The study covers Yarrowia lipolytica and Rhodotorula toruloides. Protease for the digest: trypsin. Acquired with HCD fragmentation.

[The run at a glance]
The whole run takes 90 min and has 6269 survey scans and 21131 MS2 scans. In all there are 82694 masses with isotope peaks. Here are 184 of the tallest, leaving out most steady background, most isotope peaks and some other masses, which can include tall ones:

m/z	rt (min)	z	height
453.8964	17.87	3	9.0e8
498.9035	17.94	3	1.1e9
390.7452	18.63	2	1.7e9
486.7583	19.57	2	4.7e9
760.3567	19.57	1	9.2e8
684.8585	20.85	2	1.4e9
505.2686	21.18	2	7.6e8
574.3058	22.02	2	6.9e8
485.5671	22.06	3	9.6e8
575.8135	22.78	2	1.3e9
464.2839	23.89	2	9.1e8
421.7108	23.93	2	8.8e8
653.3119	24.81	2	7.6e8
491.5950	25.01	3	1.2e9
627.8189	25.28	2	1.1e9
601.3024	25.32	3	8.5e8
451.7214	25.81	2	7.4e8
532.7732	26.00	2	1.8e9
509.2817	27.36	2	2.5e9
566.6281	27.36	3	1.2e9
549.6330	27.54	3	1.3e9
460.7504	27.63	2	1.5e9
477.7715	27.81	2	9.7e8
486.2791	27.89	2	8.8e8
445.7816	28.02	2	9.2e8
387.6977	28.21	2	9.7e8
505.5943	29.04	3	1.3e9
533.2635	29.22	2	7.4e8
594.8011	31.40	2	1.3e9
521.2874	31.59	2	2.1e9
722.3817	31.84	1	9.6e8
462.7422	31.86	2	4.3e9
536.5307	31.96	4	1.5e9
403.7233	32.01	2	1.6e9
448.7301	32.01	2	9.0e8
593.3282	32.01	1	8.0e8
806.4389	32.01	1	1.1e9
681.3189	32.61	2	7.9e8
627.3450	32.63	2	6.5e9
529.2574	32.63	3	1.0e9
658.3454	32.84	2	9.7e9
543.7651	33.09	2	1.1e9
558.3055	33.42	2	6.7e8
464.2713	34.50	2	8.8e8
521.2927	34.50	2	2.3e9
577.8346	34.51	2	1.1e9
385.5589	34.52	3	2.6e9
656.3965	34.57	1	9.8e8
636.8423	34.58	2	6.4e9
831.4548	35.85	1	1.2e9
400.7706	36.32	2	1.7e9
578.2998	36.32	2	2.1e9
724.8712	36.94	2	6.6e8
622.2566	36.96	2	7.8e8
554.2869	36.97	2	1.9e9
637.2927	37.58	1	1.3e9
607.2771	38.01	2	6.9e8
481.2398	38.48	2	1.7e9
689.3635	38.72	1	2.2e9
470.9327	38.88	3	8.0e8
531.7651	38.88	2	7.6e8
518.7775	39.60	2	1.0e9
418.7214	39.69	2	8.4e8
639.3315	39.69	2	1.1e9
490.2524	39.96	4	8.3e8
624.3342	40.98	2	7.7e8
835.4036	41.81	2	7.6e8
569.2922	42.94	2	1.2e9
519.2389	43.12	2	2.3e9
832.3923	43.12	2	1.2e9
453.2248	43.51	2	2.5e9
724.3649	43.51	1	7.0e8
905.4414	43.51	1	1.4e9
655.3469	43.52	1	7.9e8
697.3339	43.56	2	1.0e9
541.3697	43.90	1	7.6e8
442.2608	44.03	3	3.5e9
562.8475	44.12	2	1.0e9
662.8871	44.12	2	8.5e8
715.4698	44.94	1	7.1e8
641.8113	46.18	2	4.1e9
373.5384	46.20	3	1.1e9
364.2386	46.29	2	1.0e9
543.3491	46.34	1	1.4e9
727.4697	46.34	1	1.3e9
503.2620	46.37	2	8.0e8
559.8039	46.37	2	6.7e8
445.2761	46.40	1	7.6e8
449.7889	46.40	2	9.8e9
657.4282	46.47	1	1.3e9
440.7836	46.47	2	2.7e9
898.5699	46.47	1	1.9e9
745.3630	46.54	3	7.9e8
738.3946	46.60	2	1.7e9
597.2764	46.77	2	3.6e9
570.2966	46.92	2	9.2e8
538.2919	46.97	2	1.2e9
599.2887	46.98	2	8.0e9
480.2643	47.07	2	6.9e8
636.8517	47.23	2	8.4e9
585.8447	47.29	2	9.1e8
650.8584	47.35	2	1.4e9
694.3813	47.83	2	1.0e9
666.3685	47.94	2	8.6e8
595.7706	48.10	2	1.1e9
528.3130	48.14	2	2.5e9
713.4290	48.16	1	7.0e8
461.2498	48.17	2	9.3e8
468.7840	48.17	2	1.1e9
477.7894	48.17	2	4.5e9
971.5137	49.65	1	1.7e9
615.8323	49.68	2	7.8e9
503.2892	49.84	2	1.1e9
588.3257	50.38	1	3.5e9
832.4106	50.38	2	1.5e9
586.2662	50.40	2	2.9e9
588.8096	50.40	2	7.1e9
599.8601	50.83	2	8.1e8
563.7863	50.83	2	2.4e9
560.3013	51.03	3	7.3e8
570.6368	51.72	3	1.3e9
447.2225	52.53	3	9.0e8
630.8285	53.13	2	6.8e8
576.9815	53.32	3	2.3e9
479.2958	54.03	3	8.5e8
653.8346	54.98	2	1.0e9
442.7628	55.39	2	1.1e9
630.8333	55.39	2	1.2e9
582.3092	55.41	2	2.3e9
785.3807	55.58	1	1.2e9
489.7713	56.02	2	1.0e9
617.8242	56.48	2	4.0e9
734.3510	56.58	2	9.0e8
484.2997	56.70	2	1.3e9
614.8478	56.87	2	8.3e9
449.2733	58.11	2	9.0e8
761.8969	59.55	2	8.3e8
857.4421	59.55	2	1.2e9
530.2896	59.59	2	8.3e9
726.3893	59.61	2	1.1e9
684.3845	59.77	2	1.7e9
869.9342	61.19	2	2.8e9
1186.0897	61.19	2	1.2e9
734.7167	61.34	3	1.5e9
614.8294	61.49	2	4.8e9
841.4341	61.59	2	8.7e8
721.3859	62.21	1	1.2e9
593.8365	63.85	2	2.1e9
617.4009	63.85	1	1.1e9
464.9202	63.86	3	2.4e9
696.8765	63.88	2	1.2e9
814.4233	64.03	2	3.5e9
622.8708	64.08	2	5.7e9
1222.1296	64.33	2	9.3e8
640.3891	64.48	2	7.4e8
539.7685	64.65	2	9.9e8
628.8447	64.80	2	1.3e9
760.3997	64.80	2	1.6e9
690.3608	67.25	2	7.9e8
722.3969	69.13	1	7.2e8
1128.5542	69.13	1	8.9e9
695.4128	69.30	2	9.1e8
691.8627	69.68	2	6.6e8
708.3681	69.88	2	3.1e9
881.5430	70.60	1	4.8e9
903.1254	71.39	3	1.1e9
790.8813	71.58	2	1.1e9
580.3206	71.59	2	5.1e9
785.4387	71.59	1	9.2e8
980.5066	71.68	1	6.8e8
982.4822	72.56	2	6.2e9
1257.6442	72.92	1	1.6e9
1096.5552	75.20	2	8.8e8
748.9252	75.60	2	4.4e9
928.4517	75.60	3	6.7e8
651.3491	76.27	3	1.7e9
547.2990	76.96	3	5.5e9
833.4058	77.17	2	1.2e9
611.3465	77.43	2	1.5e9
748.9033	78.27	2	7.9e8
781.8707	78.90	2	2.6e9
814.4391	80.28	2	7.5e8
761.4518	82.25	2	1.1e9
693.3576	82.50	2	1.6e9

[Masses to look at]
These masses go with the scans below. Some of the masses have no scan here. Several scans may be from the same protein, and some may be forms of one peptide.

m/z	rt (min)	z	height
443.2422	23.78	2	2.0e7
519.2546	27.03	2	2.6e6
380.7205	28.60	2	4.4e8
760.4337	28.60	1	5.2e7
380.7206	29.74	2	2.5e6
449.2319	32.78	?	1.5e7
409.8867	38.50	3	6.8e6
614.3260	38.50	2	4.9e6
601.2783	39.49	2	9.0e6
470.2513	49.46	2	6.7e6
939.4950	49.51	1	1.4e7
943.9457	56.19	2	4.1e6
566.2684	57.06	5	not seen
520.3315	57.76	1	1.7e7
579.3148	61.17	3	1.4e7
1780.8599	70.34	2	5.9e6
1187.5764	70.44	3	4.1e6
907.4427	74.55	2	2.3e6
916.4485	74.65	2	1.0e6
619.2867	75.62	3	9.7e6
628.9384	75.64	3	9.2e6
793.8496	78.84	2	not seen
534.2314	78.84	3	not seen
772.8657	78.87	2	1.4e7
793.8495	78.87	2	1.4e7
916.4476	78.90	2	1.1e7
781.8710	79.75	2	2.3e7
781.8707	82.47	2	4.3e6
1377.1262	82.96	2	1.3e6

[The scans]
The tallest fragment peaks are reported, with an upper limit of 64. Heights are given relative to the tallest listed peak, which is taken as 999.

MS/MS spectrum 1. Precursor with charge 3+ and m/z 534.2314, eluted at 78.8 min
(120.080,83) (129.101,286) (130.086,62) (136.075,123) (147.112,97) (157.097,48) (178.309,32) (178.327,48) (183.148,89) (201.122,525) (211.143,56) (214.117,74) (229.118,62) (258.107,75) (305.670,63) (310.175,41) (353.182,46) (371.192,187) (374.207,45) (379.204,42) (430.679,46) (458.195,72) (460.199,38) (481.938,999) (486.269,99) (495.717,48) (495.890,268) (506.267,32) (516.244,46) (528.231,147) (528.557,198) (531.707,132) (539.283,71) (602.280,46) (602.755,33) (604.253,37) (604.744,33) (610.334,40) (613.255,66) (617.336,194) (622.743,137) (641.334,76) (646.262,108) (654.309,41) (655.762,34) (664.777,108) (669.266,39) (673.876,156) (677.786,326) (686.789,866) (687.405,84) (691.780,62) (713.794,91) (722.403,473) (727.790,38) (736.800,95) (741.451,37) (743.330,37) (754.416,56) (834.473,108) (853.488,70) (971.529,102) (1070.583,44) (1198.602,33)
What each peak is: y10(2+) (686.789) | a2 (201.122) | y10-H2O(2+) (677.786) | y1-H2O (129.101) | y11(3+) (495.890) | precursor-NH3(3+) (528.557) | precursor-H2O(3+) (528.231) | imm(Y) (136.075) | y1 (147.112) | imm(F) (120.080) | y10(3+) (458.195) | y4 (539.283) | y9(2+) (613.255) | y1-NH3 (130.086) | b2 (229.118) | y2 (310.175) | y5 (654.309) | y9-H2O(2+) (604.253) | y11(2+) (743.330) | y9-NH3(2+) (604.744)
Assignment: DIFQEIYDTQYK, carrying a calcium ion in place of two protons (+37.947 Da) at an undetermined site (high, 90%)
Source protein: isocitrate dehydrogenase (NADP(+)) (FGENESH: predicted gene_15.66, A0A0K3CMN9)

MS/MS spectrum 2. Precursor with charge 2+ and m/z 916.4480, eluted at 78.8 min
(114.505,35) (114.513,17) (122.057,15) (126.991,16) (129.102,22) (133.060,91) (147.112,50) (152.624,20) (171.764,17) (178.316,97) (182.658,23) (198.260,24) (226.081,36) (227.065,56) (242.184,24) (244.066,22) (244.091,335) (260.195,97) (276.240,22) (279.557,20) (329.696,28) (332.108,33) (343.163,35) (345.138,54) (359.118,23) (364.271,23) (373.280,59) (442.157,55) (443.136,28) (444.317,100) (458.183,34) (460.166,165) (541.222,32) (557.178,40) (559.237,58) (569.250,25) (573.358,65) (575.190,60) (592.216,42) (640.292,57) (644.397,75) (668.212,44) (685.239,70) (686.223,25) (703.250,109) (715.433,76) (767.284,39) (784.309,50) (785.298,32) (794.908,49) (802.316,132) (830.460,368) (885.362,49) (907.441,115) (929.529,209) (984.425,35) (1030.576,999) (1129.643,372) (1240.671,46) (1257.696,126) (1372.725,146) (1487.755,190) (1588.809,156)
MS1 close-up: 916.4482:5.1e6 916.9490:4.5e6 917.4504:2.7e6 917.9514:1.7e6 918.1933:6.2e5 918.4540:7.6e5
What each peak is: y10 (1030.576) | y11 (1129.643) | y8 (830.460) | b2 (244.091) | y9 (929.529) | y14 (1487.755) | b4 (460.166) | y15 (1588.809) | y13 (1372.725) | b7 (802.316) | y12 (1257.696) | precursor-H2O(2+) (907.441) | b6 (703.250) | y4 (444.317) | y2 (260.195) | y7 (715.433) | y6 (644.397) | b6-H2O (685.239) | y5 (573.358) | b5 (575.190) | y3 (373.280) | b2-NH3 (227.065) | b4-H2O (442.157) | b3 (345.138) | y1 (147.112) | b7-H2O (784.309) | y15(2+) (794.908) | b8-H2O (885.362) | y12-NH3 (1240.671) | b5-H2O (557.178) | b2-H2O (226.081) | b9-H2O (984.425) | int. DDQV (458.183) | int. TDD (332.108) | b7-NH3 (785.298) | b4-NH3 (443.136) | b6-NH3 (686.223) | y2-H2O (242.184) | int. DDQ (359.118) | y1-H2O (129.102)
Assignment: DQTDDQVTVDAAEAILK (very high, 99%)
Source protein: isocitrate dehydrogenase (NADP(+)) (FGENESH: predicted gene_15.66, A0A0K3CMN9)

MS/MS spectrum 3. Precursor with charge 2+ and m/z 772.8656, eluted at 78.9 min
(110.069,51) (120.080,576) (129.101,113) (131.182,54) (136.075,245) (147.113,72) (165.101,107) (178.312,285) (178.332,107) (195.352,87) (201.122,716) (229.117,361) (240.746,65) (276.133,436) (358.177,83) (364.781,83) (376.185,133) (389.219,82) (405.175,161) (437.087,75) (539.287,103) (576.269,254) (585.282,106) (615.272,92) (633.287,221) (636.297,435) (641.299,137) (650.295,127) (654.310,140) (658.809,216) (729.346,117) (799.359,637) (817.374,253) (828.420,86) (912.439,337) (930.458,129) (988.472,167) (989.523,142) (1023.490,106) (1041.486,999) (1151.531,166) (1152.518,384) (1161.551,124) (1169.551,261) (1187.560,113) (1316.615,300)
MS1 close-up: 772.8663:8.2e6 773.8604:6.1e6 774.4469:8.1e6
What each peak is: -
Assignment: no confident match

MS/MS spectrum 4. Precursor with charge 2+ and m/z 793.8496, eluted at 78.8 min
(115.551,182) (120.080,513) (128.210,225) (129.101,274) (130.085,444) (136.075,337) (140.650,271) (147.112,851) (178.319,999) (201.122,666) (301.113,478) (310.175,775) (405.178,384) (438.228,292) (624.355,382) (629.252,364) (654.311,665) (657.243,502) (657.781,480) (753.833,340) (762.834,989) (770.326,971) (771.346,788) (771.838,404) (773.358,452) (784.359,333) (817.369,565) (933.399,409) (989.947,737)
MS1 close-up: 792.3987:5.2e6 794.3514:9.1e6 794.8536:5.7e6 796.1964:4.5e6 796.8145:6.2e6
Compared with scan 1, the neutral mass is about 13.99 Da lighter. Recurring here: that scan's y1, y2 and y5.
What each peak is: b6 (770.326) | y1 (147.112) | y2 (310.175) | y5 (654.311) | y6 (817.369) | imm(F) (120.080) | b5 (657.243) | y1-NH3 (130.085) | b7 (933.399) | int. FQE (405.178) | a5 (629.252) | imm(Y) (136.075) | y3 (438.228) | y1-H2O (129.101)
Assignment: DIFQEIYDTQYK with an aluminium ion in place of three protons (+23.958 Da) (unlocalised) (high, 90%)
Source protein: isocitrate dehydrogenase (NADP(+)) (FGENESH: predicted gene_15.66, A0A0K3CMN9)

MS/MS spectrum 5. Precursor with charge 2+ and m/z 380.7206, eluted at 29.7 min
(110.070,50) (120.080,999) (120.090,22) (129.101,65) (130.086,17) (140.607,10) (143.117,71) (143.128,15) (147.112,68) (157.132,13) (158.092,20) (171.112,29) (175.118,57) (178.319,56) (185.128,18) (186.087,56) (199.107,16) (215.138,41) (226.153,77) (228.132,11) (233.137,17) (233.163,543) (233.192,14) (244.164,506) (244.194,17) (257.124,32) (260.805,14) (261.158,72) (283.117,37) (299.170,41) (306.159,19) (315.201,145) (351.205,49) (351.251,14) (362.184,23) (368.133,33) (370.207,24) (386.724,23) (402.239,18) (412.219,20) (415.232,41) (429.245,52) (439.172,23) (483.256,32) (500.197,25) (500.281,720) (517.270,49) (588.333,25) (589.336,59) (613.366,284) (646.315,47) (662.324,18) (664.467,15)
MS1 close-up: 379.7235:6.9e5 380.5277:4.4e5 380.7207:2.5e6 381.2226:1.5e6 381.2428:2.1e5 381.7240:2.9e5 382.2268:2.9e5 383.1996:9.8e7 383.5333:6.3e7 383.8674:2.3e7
What each peak is: imm(F) (120.080) | y5 (500.281) | a2 (233.163) | y2 (244.164) | y6 (613.366) | y3 (315.201) | y2-H2O (226.153) | b2 (261.158) | y1 (147.112) | y1-H2O (129.101) | int. AN (186.087) | y4 (429.245) | b5 (517.270) | int. LAN (299.170) | y5-NH3 (483.256) | int. ANA (257.124) | int. LANA (370.207) | int. AN-CO (158.092) | y4-NH3 (412.219) | int. LA (185.128) | y1-NH3 (130.086) | int. LA-CO (157.132)
Assignment: FLANAPK (very high, 99%)
Source protein: isocitrate dehydrogenase (NADP(+)) (FGENESH: predicted gene_15.66, A0A0K3CMN9)

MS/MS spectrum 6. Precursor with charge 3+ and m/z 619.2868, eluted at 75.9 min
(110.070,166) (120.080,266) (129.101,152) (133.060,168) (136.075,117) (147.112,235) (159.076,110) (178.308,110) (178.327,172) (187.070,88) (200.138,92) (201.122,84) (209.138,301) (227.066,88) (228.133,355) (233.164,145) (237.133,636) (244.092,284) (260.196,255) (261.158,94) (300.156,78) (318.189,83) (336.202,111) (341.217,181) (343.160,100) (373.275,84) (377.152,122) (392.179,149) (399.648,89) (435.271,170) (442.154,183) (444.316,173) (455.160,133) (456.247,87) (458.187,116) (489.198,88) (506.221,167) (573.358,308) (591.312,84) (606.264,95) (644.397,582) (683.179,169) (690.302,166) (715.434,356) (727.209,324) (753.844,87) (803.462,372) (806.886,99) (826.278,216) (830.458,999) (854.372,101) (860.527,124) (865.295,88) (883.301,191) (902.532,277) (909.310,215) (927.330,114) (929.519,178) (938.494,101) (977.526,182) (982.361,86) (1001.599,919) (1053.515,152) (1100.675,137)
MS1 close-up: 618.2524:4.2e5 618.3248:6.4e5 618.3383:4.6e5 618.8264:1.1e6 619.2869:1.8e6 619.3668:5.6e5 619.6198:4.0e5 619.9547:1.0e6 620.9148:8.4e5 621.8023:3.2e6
Against scan 2, the neutral mass is about 23.96 Da heavier. The peaks in common include that scan's y2, y3, y4, y5, y6, y7, y8 and y9. Moved by the same mass, divided by the ion's charge: that scan's b6 to 727.209, b7 to 826.278, y15(2+) to 806.886.
What each peak is: y8 (830.458) | y6 (644.397) | y7 (715.434) | b6 (727.209) | y5 (573.358) | b2 (244.092) | y2 (260.196) | y1 (147.112) | b7 (826.278) | b8-H2O (909.310) | b4-H2O (442.154) | y9 (929.519) | y4 (444.316) | y1-H2O (129.101) | b8 (927.330) | int. AAEA (343.160) | y15(2+) (806.886) | b2-NH3 (227.066) | y3 (373.275)
Assignment: DQTDDQVTVDAAEAILK plus an aluminium ion in place of three protons (+23.958 Da), site not determined (high, 90%)
Source protein: isocitrate dehydrogenase (NADP(+)) (FGENESH: predicted gene_15.66, A0A0K3CMN9)

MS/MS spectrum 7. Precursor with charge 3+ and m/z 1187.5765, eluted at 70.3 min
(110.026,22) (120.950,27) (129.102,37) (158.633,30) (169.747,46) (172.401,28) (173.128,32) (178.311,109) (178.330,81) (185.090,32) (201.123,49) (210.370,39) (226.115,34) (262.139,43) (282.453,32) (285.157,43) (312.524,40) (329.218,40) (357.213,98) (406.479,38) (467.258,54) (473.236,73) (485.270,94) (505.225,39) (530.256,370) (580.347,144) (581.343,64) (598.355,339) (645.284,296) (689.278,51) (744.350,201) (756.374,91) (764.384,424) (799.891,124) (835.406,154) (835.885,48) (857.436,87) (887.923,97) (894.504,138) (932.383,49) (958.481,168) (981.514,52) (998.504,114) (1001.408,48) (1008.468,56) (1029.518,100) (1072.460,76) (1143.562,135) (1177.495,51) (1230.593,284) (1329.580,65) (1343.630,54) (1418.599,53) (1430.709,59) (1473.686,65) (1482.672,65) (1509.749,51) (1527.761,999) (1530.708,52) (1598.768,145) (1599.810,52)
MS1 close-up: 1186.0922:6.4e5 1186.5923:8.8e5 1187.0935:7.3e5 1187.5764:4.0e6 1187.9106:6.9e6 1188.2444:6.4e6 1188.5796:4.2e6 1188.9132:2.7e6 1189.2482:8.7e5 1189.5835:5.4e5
What each peak is: y16 (1527.761) | y16(2+) (764.384) | y6 (530.256) | b6 (598.355) | y7 (645.284) | y13 (1230.593) | y8 (744.350) | y10 (958.481) | b17-H2O (1598.768) | b6-H2O (580.347) | b9 (894.504) | y12 (1143.562) | y11 (1029.518) | b4 (357.213) | b5 (485.270) | y9 (857.436) | y5 (473.236) | y15 (1430.709) | b5-H2O (467.258) | y16-H2O (1509.749) | b2 (201.123) | int. GVQ (285.157) | y2 (262.139) | a4 (329.218) | y1-H2O (129.102) | int. PS (185.090) | a2 (173.128)
Assignment: SLGVQLPQASSSSDTASASSTAPSLSNATLVDGPGGDK (high, 90%)
Source protein: ZZ-type domain-containing protein (FGENESH: predicted gene_8.162, A0A0K3CMQ8)

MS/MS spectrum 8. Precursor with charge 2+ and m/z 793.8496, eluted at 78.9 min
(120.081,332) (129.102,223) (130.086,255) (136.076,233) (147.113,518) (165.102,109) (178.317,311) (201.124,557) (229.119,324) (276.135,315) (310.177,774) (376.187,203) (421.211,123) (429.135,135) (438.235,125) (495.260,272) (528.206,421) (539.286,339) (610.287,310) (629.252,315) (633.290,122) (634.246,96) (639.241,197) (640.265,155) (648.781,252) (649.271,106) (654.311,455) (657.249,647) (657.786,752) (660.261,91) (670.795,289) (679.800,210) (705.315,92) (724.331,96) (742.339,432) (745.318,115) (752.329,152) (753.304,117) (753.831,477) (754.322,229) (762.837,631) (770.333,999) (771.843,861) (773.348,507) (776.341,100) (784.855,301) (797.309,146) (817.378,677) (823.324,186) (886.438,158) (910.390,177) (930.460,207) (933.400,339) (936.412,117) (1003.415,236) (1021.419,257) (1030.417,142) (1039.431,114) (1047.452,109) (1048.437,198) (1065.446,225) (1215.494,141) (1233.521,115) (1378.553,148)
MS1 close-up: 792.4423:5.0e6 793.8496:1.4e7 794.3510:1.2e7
Same precursor as scan 4 and at about the same time. A modification may sit on another residue here, which would move the fragments between the two sites. Recurring here: that scan's b5, b6, b7, y1, y2, y3, y5 and y6.
What each peak is: b6 (770.333) | y2 (310.177) | y6 (817.378) | b5 (657.249) | a2 (201.124) | y1 (147.113) | y5 (654.311) | a6 (742.339) | b7 (933.400) | y4 (539.286) | imm(F) (120.081) | b2 (229.119) | int. FQ (276.135) | a5 (629.252) | precursor-H2O(2+) (784.855) | y10-H2O(2+) (670.795) | y1-NH3 (130.086) | imm(Y) (136.076) | y8-H2O (1065.446) | y1-H2O (129.102) | y10(2+) (679.800) | y7 (930.460) | b3 (376.187) | b8 (1048.437) | b5-H2O (639.241) | b6-H2O (752.329) | b8-H2O (1030.417) | int. FQE(al) (429.135) | y3 (438.235) | y3-NH3 (421.211) | b6-NH3 (753.304)
Assignment: DIFQEIYDTQYK + an aluminium ion in place of three protons (+23.958 Da) (site open) (high, 90%)
Source protein: isocitrate dehydrogenase (NADP(+)) (FGENESH: predicted gene_15.66, A0A0K3CMN9)

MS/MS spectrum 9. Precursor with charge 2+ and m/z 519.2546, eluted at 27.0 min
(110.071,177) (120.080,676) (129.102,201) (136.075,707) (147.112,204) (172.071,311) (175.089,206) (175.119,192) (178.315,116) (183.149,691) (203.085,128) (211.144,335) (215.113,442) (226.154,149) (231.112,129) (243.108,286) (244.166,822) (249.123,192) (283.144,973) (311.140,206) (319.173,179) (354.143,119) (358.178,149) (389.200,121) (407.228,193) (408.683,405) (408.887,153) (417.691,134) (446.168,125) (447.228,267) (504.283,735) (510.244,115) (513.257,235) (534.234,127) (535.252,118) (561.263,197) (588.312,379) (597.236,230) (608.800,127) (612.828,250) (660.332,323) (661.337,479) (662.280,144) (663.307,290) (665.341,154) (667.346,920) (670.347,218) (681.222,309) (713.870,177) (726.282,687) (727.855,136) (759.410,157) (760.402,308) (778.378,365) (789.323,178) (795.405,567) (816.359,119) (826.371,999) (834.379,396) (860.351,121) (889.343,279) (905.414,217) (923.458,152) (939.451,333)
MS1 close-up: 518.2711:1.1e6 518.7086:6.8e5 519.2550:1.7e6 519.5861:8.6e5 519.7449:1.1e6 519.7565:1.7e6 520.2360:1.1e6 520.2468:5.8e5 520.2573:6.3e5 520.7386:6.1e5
What each peak is: y5 (667.346) | y2 (244.166) | y4 (504.283) | imm(Y) (136.075) | y6 (795.405) | a4 (215.113) | y6-NH3 (778.378) | b3 (172.071) | b4 (243.108) | y1 (147.112) | y1-H2O (129.102) | y3 (407.228) | y8 (923.458) | int. PYP (358.178) | y2-H2O (226.154) | b6 (534.234) | b5-NH3 (354.143) | precursor-H2O(2+) (510.244)
Assignment: GGGAQYPYPK (very high, 99%)
Source protein: Uncharacterized protein (FGENESH: predicted gene_2.183, A0A0K3C8G4)

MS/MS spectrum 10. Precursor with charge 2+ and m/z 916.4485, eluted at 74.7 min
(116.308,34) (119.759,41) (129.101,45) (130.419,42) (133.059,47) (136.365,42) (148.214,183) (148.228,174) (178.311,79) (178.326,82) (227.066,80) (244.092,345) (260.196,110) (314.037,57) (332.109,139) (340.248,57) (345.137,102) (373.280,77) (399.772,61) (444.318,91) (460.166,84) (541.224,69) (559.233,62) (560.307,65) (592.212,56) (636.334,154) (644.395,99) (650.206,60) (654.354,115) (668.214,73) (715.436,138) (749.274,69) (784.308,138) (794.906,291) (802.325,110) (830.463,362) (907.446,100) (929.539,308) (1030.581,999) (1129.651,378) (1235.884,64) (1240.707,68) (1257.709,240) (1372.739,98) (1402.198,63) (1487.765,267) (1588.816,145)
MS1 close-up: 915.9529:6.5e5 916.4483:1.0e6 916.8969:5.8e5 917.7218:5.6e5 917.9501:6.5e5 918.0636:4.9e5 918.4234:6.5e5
The same precursor as scan 2, but 4 min earlier. Shared peaks include that scan's y9, y10, y11, y12, y13, y14, y15 and y15(2+).
What each peak is: y10 (1030.581) | y11 (1129.651) | y8 (830.463) | b2 (244.092) | y9 (929.539) | y15(2+) (794.906) | y14 (1487.765) | y12 (1257.709) | y15 (1588.816) | int. TDD (332.109) | y7 (715.436) | b7-H2O (784.308) | b7 (802.325) | y2 (260.196) | b3 (345.137) | precursor-H2O(2+) (907.446) | y6 (644.395) | y13 (1372.739) | y4 (444.318) | b4 (460.166) | b2-NH3 (227.066) | y3 (373.280) | y1-H2O (129.101)
Assignment: DQTDDQVTVDAAEAILK (very high, 99%)
Source protein: isocitrate dehydrogenase (NADP(+)) (FGENESH: predicted gene_15.66, A0A0K3CMN9)

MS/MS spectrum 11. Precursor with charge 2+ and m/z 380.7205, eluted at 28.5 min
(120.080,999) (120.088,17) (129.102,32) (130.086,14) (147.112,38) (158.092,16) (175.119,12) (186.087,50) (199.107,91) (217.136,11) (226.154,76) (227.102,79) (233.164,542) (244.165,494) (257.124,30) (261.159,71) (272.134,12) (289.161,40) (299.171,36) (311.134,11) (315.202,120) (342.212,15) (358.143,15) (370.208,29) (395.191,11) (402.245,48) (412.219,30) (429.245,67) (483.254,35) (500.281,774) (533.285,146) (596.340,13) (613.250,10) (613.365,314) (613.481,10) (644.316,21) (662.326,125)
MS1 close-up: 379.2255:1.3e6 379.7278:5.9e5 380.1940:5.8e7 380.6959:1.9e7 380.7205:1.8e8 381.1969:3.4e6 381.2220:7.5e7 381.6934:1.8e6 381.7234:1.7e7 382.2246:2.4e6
The same precursor as scan 5. Recurring here: scan 5's b2, y1, y2, y3, y4, y5 and y6.
What each peak is: imm(F) (120.080) | y5 (500.281) | a2 (233.164) | y2 (244.165) | y6 (613.365) | y3 (315.202) | y2-H2O (226.154) | b2 (261.159) | y4 (429.245) | int. AN (186.087) | y1 (147.112) | int. LAN (299.171) | y5-NH3 (483.254) | y1-H2O (129.102) | y4-NH3 (412.219) | int. ANA (257.124) | int. LANA (370.208) | int. AN-CO (158.092) | y1-NH3 (130.086) | y6-NH3 (596.340)
Assignment: FLANAPK (very high, 99%)
Source protein: isocitrate dehydrogenase (NADP(+)) (FGENESH: predicted gene_15.66, A0A0K3CMN9)

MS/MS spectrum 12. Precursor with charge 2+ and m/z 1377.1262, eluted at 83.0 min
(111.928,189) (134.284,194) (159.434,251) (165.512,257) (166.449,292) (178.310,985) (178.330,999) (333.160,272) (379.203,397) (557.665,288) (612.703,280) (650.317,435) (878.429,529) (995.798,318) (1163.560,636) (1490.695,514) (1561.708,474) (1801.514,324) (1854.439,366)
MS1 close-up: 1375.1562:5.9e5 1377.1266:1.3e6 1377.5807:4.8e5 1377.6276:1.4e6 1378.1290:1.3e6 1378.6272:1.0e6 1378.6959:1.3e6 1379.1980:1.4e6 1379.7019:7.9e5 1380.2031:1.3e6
What each peak is: y11 (1163.560) | y8 (878.429) | y13 (1490.695) | y14 (1561.708) | y6 (650.317) | y3 (379.203)
Assignment: LVQFANDM(ox)EQAC(nem)VDAVDIDGVMTK (high, 90%)
Source protein: isocitrate dehydrogenase (NADP(+)) (FGENESH: predicted gene_15.66, A0A0K3CMN9)

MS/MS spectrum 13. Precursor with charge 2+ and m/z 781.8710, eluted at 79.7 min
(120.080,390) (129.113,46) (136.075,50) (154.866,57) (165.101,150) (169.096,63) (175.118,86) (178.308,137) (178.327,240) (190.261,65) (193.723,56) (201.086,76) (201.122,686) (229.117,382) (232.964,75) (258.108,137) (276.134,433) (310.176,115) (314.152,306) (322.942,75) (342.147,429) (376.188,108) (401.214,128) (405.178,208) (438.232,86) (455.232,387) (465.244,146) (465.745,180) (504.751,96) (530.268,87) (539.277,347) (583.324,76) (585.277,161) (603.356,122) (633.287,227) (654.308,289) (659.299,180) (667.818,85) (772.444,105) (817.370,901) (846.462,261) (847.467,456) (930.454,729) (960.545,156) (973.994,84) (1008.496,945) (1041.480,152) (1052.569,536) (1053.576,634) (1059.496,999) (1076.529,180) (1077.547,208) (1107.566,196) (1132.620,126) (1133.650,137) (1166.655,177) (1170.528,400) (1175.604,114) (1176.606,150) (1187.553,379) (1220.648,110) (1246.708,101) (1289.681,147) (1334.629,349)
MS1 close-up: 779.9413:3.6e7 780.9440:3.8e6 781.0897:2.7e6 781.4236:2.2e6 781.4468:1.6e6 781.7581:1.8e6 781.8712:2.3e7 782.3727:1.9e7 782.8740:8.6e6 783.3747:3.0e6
Against scan 4, the neutral mass is about 23.96 Da lighter. Recurring here: that scan's y2, y3, y5 and y6. Moved by the same mass: scan 4's b5 to 633.287.
What each peak is: y8 (1059.496) | y6 (817.370) | y7 (930.454) | a2 (201.122) | int. FQ (276.134) | y9-NH3 (1170.528) | imm(F) (120.080) | b2 (229.117) | y9 (1187.553) | y10 (1334.629) | y4 (539.277) | y5 (654.308) | b5 (633.287) | int. FQE (405.178) | y10-NH3(2+) (659.299) | y9-H2O(2+) (585.277) | y8-H2O (1041.480) | int. QE (258.108) | y2 (310.176) | b3 (376.188) | y3 (438.232) | y10(2+) (667.818) | imm(Y) (136.075)
Assignment: DIFQEIYDTQYK (very high, 99%)
Source protein: isocitrate dehydrogenase (NADP(+)) (FGENESH: predicted gene_15.66, A0A0K3CMN9)

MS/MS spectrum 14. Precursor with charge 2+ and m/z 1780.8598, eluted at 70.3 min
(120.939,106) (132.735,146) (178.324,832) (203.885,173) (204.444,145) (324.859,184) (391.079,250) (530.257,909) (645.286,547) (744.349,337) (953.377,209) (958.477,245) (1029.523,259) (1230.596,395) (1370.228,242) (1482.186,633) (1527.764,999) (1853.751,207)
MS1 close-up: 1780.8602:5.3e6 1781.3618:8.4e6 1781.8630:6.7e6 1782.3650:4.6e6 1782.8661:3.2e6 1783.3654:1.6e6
The same neutral mass as scan 7, in a different charge state and at about the same time. Recurring here: scan 7's y6, y7, y8, y10, y11, y13 and y16.
What each peak is: y16 (1527.764) | y6 (530.257) | y32(2+) (1482.186) | y7 (645.286) | y13 (1230.596) | y8 (744.349) | y11 (1029.523) | y10 (958.477)
Assignment: SLGVQLPQASSSSDTASASSTAPSLSNATLVDGPGGDK (low, 60%); else anything else (low, 40%)
Source protein: ZZ-type domain-containing protein (FGENESH: predicted gene_8.162, A0A0K3CMQ8), if the peptide is right

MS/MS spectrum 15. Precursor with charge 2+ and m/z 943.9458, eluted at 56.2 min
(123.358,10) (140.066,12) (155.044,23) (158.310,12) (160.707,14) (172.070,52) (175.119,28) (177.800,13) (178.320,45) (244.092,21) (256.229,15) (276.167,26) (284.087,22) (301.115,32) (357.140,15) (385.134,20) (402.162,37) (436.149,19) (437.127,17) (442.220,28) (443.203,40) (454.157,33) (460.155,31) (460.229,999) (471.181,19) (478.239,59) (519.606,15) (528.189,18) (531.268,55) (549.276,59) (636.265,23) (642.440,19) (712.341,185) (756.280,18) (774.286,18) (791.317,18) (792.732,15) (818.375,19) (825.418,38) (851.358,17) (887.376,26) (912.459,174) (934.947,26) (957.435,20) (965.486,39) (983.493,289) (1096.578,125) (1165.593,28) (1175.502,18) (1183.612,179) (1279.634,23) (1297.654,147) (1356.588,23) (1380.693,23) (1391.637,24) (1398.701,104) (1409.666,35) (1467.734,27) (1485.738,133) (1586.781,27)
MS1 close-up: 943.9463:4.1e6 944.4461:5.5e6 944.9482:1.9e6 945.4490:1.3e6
What each peak is: y3-H2O (460.229) | y8 (983.493) | y5 (712.341) | y10 (1183.612) | y7 (912.459) | y11 (1297.654) | y13 (1485.738) | y9 (1096.578) | y12 (1398.701) | y3 (478.239) | y4 (549.276) | y4-H2O (531.268) | b2 (172.070) | y8-H2O (965.486) | y6 (825.418) | b4 (402.162) | b14 (1409.666) | b3 (301.115) | y1 (175.119) | y10-H2O (1165.593) | y13-H2O (1467.734) | y14 (1586.781) | b9-NH3 (887.376) | precursor-H2O(2+) (934.947) | y2 (276.167) | b14-H2O (1391.637) | b2-NH3 (155.044) | y11-H2O (1279.634) | y12-H2O (1380.693) | b3-NH3 (284.087) | int. NE (244.092) | b4-NH3 (385.134) | b10-H2O (957.435) | b5-H2O (471.181) | b8 (791.317) | b8-NH3 (774.286)
Assignment: GNETSTNSIASIYAW(ox)TR (high, 90%)
Source protein: isocitrate dehydrogenase (NADP(+)) (FGENESH: predicted gene_15.66, A0A0K3CMN9)

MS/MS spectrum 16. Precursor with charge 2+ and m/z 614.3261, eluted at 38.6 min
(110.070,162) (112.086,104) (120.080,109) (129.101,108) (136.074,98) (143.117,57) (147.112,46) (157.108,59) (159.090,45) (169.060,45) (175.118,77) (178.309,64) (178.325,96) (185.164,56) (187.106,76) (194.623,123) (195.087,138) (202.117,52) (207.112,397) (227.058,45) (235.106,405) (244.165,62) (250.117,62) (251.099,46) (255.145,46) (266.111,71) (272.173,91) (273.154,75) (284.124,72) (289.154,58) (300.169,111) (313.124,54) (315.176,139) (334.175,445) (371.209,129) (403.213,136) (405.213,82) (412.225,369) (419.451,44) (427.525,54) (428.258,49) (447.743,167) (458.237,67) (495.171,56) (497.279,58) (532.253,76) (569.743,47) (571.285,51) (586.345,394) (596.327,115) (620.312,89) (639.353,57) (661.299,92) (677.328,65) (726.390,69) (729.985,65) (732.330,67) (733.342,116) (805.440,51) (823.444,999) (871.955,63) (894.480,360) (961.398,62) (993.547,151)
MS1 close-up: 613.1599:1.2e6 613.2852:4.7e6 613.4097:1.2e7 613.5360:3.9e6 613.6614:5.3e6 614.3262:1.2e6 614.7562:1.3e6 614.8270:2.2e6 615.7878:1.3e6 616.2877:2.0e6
What each peak is: y8 (823.444) | b3 (334.175) | b2 (235.106) | a2 (207.112) | y4 (412.225) | y9 (894.480) | y9(2+) (447.743) | imm(H) (110.070) | y10 (993.547) | int. HG (195.087) | y8-H2O(2+) (403.213) | imm(F) (120.080) | y1-H2O (129.101) | int. PSLNAH (620.312) | b4 (405.213) | y2-NH3 (187.106) | y7 (726.390) | y10(2+) (497.279) | y6 (639.353) | b6-H2O (571.285) | y8-H2O (805.440) | y1 (147.112)
Assignment: SFVAPSLNAHGK (very high, 99%)
Source protein: ZZ-type domain-containing protein (FGENESH: predicted gene_8.162, A0A0K3CMQ8)

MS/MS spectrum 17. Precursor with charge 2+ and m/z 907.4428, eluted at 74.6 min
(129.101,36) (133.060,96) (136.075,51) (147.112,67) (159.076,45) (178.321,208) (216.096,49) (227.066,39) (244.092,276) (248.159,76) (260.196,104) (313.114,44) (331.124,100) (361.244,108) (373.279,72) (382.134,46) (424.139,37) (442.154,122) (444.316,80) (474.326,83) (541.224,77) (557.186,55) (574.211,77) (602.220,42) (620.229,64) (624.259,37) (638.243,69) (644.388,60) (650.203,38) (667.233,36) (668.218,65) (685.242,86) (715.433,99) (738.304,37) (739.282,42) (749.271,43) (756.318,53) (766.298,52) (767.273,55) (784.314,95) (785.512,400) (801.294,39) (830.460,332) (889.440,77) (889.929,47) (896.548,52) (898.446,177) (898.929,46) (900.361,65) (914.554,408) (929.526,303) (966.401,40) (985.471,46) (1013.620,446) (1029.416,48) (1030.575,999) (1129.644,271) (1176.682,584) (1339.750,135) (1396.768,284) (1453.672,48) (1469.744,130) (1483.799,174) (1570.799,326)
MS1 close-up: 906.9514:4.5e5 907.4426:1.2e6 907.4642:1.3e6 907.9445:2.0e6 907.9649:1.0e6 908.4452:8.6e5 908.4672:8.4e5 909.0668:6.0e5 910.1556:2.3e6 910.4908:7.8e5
Compared with scan 2, this peptide measures about 18.01 Da lighter. Recurring here: scan 2's y3, y4, y6, y7, y8, y9, y10 and y11. Moved by the same mass: scan 2's b4 to 442.154, b5 to 557.186, b6 to 685.242, b7 to 784.314, y14 to 1469.744.
What each peak is: y10 (1030.575) | y8 (830.460) | y15 (1570.799) | y9 (929.526) | b2 (244.092) | y11 (1129.644) | precursor-H2O(2+) (898.446) | y14 (1469.744) | b4 (442.154) | y2 (260.196) | y7 (715.433) | b7 (784.314) | b6 (685.242) | y4 (444.316) | y3 (373.279) | y1 (147.112) | b6-NH3 (668.218) | y6 (644.388) | b5 (557.186) | b7-NH3 (767.273) | a7 (756.318) | b7-H2O (766.298) | a2 (216.096) | precursor-NH3(2+) (898.929) | b9-H2O (966.401) | b2-NH3 (227.066) | b4-H2O (424.139) | y1-H2O (129.101) | b6-H2O (667.233)
Assignment: DQTD(-h2o)DQVTVDAAEAILK (moderate, 70%); else DQTDD(-h2o)QVTVDAAEAILK (very low, 15%); else DQT(-h2o)DDQVTVDAAEAILK (very low, 5%)
The fragments leave the site open.
Source protein: isocitrate dehydrogenase (NADP(+)) (FGENESH: predicted gene_15.66, A0A0K3CMN9)

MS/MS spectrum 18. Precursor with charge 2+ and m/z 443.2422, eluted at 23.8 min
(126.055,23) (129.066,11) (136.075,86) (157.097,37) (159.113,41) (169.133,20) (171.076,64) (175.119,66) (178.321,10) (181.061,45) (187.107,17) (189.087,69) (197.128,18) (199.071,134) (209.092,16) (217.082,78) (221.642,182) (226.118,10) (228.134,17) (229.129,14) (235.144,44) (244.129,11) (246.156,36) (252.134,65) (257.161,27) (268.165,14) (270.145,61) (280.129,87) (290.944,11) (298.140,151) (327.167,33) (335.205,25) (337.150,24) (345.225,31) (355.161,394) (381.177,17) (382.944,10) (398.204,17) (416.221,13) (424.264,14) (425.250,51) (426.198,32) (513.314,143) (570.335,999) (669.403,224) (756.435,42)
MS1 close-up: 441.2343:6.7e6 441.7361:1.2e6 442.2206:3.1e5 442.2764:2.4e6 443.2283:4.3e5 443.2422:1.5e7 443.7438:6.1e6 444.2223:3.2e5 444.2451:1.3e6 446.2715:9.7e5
What each peak is: y6 (570.335) | b4-H2O (355.161) | y7 (669.403) | y4(2+) (221.642) | b3-H2O (298.140) | y5 (513.314) | b2-H2O (199.071) | b2 (217.082) | a2 (189.087) | y1 (175.119) | y4-NH3 (425.250) | y8 (756.435) | int. SV-CO (159.113) | int. VG (157.097) | y2 (246.156) | b5-H2O (426.198) | y3 (345.225) | y5(2+) (257.161) | y7(2+) (335.205) | int. PV-CO (169.133) | int. PV (197.128) | int. SV (187.107) | int. VGA (228.134) | y4-H2O (424.264) | y2-NH3 (229.129) | int. APV (268.165) | int. SVG (244.129) | int. GA (129.066) | int. GAP (226.118)
Assignment: ESVGAPVAR (very high, 99%)
Source protein: Ubiquitin carboxyl-terminal hydrolase (AAT19DRAFT_16171, A0A2T0A5X8)

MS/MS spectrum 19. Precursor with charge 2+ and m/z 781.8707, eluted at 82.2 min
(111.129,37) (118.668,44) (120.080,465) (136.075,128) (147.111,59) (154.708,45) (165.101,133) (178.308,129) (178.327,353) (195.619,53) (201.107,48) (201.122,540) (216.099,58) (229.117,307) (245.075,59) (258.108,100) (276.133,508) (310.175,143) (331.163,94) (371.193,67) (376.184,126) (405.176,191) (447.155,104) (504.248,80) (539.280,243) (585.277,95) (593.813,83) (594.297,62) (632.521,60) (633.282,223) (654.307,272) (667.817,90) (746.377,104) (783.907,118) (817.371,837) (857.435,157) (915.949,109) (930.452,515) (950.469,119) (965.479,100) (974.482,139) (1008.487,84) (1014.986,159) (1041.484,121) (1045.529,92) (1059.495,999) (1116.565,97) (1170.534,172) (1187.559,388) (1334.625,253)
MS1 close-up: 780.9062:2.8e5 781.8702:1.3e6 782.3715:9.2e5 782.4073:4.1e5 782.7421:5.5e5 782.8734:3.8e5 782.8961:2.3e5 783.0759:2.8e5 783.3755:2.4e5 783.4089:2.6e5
The same precursor as scan 13, but 2 min later. The peaks in common include that scan's y4, y5, y6, y7, y8, y9, y10 and y10(2+).
What each peak is: y8 (1059.495) | y6 (817.371) | a2 (201.122) | y7 (930.452) | int. FQ (276.133) | imm(F) (120.080) | y9 (1187.559) | b2 (229.117) | y5 (654.307) | y10 (1334.625) | y4 (539.280) | b5 (633.282) | int. FQE (405.176) | y9-NH3 (1170.534) | y2 (310.175) | imm(Y) (136.075) | b3 (376.184) | y8-H2O (1041.484) | b6 (746.377) | int. QE (258.108) | y9-H2O(2+) (585.277) | y10(2+) (667.817) | b4 (504.248) | int. QEI (371.193) | y1 (147.111)
Assignment: DIFQEIYDTQYK (very high, 99%)
Source protein: isocitrate dehydrogenase (NADP(+)) (FGENESH: predicted gene_15.66, A0A0K3CMN9)

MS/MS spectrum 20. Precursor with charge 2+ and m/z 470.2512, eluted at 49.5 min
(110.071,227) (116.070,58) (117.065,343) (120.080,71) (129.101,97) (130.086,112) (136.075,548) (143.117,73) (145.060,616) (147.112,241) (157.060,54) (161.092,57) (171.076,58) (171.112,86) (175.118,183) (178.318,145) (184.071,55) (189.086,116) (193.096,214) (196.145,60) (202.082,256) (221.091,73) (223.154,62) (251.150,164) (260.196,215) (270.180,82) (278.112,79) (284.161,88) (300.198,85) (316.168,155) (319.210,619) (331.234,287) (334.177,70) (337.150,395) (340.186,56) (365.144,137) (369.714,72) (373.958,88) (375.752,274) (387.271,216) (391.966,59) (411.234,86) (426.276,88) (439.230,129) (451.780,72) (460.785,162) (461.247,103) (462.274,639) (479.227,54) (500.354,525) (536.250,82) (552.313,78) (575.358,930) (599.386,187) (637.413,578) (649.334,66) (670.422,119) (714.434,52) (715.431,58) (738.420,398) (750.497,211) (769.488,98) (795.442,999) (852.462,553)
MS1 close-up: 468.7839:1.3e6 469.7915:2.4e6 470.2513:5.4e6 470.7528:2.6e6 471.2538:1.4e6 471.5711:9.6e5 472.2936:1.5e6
What each peak is: y7 (795.442) | y5 (575.358) | y4 (462.274) | b2 (145.060) | y8 (852.462) | imm(Y) (136.075) | y6 (738.420) | a4 (337.150) | a2 (117.065) | y3 (331.234) | b3 (202.082) | y1 (147.112) | y2 (260.196) | int. GY-CO (193.096) | int. IMA (316.168) | b4 (365.144) | y1-NH3 (130.086) | precursor-H2O(2+) (461.247) | y1-H2O (129.101) | int. GGY (278.112) | int. GY (221.091) | y6(2+) (369.714) | int. GYI (334.177) | b3-H2O (184.071)
Assignment: SGGYIMALK (very high, 99%)
Source protein: isocitrate dehydrogenase (NADP(+)) (FGENESH: predicted gene_15.66, A0A0K3CMN9)

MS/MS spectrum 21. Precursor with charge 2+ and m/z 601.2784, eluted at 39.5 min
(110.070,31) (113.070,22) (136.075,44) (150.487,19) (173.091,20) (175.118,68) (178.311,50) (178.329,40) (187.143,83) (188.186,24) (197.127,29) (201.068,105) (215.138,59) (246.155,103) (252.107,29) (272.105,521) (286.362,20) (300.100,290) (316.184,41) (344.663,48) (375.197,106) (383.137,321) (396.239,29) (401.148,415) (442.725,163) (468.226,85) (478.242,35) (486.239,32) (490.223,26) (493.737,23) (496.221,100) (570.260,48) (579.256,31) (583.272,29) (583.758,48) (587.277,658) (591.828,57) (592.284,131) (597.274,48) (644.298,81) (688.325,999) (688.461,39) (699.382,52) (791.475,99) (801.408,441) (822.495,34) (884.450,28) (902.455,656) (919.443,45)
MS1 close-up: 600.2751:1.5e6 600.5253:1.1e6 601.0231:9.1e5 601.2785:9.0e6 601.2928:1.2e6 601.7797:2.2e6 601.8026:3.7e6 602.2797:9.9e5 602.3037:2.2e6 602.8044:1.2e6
What each peak is: y6 (688.325) | y5 (587.277) | y8 (902.455) | a2 (272.105) | y7 (801.408) | b3 (401.148) | b3-H2O (383.137) | b2 (300.100) | y8-H2O(2+) (442.725) | y3 (375.197) | a1 (201.068) | y2 (246.155) | b4-H2O (496.221) | int. TI-CO (187.143) | y1 (175.118) | int. TI (215.138) | b5-H2O (597.274) | y6(2+) (344.663) | int. TIT (316.184) | y9-H2O(2+) (478.242) | int. TI-H2O (197.127) | y8-H2O (884.450) | y4 (490.223) | int. AT (173.091)
Assignment: C(nem)ATITPDEAR (very high, 99%)
Source protein: isocitrate dehydrogenase (NADP(+)) (FGENESH: predicted gene_15.66, A0A0K3CMN9)

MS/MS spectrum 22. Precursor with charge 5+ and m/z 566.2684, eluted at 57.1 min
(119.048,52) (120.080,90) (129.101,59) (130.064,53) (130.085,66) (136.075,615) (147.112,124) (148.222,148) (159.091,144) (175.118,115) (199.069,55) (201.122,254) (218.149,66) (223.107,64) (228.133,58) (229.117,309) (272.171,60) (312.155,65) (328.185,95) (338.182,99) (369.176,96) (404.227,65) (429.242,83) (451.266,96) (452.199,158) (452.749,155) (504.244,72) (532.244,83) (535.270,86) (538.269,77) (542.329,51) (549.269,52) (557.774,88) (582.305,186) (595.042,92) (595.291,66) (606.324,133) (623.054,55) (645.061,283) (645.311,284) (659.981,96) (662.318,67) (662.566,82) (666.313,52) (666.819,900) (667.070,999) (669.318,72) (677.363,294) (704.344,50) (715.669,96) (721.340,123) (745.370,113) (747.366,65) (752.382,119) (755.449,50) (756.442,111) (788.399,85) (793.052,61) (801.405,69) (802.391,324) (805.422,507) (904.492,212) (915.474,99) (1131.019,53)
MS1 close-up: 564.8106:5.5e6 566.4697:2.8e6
What each peak is: imm(Y) (136.075) | y2-NH3 (201.122) | imm(W) (159.091) | y1 (147.112) | b18(3+) (721.340) | y12(2+) (752.382) | b16(3+) (659.981) | y4 (535.270) | y1-NH3 (130.085) | y2 (218.149) | y18(3+) (747.366) | y3 (404.227) | a2 (223.107) | y19(3+) (793.052) | y1-H2O (129.101) | y5 (666.313) | y17(3+) (704.344)
Assignment: YSAEHEERHNAPTRWIPSMMWAK (high, 90%)
Source protein: Uncharacterized protein (FGENESH: predicted gene_2.183, A0A0K3C8G4)
Looks chimeric with: DLVQATVAGMK/2 at m/z 566.80, with b2 (229.117) | b3 (328.185) | y6 (606.324) | y7 (677.363) | y8 (805.422) | y9 (904.492)

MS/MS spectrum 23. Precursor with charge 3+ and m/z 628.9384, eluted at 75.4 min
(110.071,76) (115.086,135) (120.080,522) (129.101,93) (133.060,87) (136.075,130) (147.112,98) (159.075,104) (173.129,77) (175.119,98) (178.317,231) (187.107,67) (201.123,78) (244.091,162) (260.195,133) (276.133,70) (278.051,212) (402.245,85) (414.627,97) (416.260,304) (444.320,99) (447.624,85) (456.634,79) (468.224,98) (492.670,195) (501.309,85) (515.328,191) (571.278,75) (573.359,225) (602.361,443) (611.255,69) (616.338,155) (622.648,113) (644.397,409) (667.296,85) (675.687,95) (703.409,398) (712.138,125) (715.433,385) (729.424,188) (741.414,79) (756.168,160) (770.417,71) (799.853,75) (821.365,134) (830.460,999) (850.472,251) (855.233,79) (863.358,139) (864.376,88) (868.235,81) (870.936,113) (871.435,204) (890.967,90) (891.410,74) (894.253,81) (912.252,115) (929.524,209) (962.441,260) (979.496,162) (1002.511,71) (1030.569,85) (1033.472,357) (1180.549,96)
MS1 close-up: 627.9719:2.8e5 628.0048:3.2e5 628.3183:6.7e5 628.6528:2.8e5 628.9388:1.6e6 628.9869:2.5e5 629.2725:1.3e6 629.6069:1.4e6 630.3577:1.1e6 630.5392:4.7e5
Compared with scan 10, the neutral mass is about 52.91 Da heavier. Recurring here: that scan's b2, y2, y4, y6, y7, y8, y9 and y10. Moved by the same mass, divided by the ion's charge: scan 10's b7 to 855.233, y15(2+) to 821.365.
What each peak is: y8 (830.460) | y6 (644.397) | y7 (715.433) | y5 (573.359) | y9 (929.524) | b2 (244.091) | b6 (756.168) | y15(2+) (821.365) | y2 (260.195) | y4 (444.320) | y1 (147.112) | y1-H2O (129.101) | y10 (1030.569) | b7 (855.233)
Assignment: DQTDDQVTVDAAEAILK + an iron(III) ion in place of three protons (+52.911 Da) (site open) (high, 90%)
Source protein: isocitrate dehydrogenase (NADP(+)) (FGENESH: predicted gene_15.66, A0A0K3CMN9)

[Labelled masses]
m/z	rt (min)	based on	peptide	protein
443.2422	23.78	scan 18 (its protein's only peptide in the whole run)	ESVGAPVAR	Ubiquitin carboxyl-terminal hydrolase (A0A2T0A5X8) (rests on one peptide)
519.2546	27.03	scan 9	GGGAQYPYPK	Uncharacterized protein (A0A0K3C8G4)
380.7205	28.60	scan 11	FLANAPK	isocitrate dehydrogenase (NADP(+)) (A0A0K3CMN9)
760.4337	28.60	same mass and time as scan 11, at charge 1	FLANAPK	isocitrate dehydrogenase (NADP(+)) (A0A0K3CMN9)
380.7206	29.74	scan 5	FLANAPK	isocitrate dehydrogenase (NADP(+)) (A0A0K3CMN9)
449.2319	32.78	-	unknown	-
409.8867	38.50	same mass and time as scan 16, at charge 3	SFVAPSLNAHGK	ZZ-type domain-containing protein (A0A0K3CMQ8)
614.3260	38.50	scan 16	SFVAPSLNAHGK	ZZ-type domain-containing protein (A0A0K3CMQ8)
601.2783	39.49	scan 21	C(nem)ATITPDEAR	isocitrate dehydrogenase (NADP(+)) (A0A0K3CMN9)
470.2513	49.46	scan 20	SGGYIMALK	isocitrate dehydrogenase (NADP(+)) (A0A0K3CMN9)
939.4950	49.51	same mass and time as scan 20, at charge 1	SGGYIMALK	isocitrate dehydrogenase (NADP(+)) (A0A0K3CMN9)
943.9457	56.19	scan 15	GNETSTNSIASIYAW(ox)TR	isocitrate dehydrogenase (NADP(+)) (A0A0K3CMN9)
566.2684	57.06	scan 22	YSAEHEERHNAPTRWIPSMMWAK	Uncharacterized protein (A0A0K3C8G4)
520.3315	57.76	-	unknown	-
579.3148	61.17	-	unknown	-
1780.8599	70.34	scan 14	SLGVQLPQASSSSDTASASSTAPSLSNATLVDGPGGDK (uncertain)	ZZ-type domain-containing protein (A0A0K3CMQ8), if the peptide is right
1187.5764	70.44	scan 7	SLGVQLPQASSSSDTASASSTAPSLSNATLVDGPGGDK	ZZ-type domain-containing protein (A0A0K3CMQ8)
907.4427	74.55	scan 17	DQTD(-h2o)DQVTVDAAEAILK (site uncertain)	isocitrate dehydrogenase (NADP(+)) (A0A0K3CMN9)
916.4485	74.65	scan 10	DQTDDQVTVDAAEAILK	isocitrate dehydrogenase (NADP(+)) (A0A0K3CMN9)
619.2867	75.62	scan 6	DQTDDQVTVDAAEAILK plus an aluminium ion in place of three protons (+23.958 Da), site not determined	isocitrate dehydrogenase (NADP(+)) (A0A0K3CMN9)
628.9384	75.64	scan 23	DQTDDQVTVDAAEAILK + an iron(III) ion in place of three protons (+52.911 Da) (site open)	isocitrate dehydrogenase (NADP(+)) (A0A0K3CMN9)
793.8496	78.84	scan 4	DIFQEIYDTQYK with an aluminium ion in place of three protons (+23.958 Da); the site is not settled	isocitrate dehydrogenase (NADP(+)) (A0A0K3CMN9)
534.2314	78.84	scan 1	DIFQEIYDTQYK with a calcium ion in place of two protons (+37.947 Da) (unlocalised)	isocitrate dehydrogenase (NADP(+)) (A0A0K3CMN9)
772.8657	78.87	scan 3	unknown	-
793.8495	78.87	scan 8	DIFQEIYDTQYK + an aluminium ion in place of three protons (+23.958 Da) (site open)	isocitrate dehydrogenase (NADP(+)) (A0A0K3CMN9)
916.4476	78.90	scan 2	DQTDDQVTVDAAEAILK	isocitrate dehydrogenase (NADP(+)) (A0A0K3CMN9)
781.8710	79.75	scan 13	DIFQEIYDTQYK	isocitrate dehydrogenase (NADP(+)) (A0A0K3CMN9)
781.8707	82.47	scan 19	DIFQEIYDTQYK	isocitrate dehydrogenase (NADP(+)) (A0A0K3CMN9)
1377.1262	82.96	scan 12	LVQFANDM(ox)EQAC(nem)VDAVDIDGVMTK	isocitrate dehydrogenase (NADP(+)) (A0A0K3CMN9)

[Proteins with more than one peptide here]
- Scans 1, 2, 4, 5, 6, 8, 10, 11, 12, 13, 15, 17, 19, 20, 21 and 23: 7 peptides of isocitrate dehydrogenase (NADP(+)) (FGENESH: predicted gene_15.66, A0A0K3CMN9). These scans cover residues 156-172, 179-188, 331-342, 368-376, 428-444, 458-481 and 515-521 of its 522 residues.
- Scans 7 and 16: 2 peptides of ZZ-type domain-containing protein (FGENESH: predicted gene_8.162, A0A0K3CMQ8). These scans cover residues 512-549 and 772-783 of its 888 residues. Scan 14 may belong here too.
- Scans 9 and 22: 2 peptides of Uncharacterized protein (FGENESH: predicted gene_2.183, A0A0K3C8G4). These scans cover residues 9-18 and 55-77 of its 100 residues.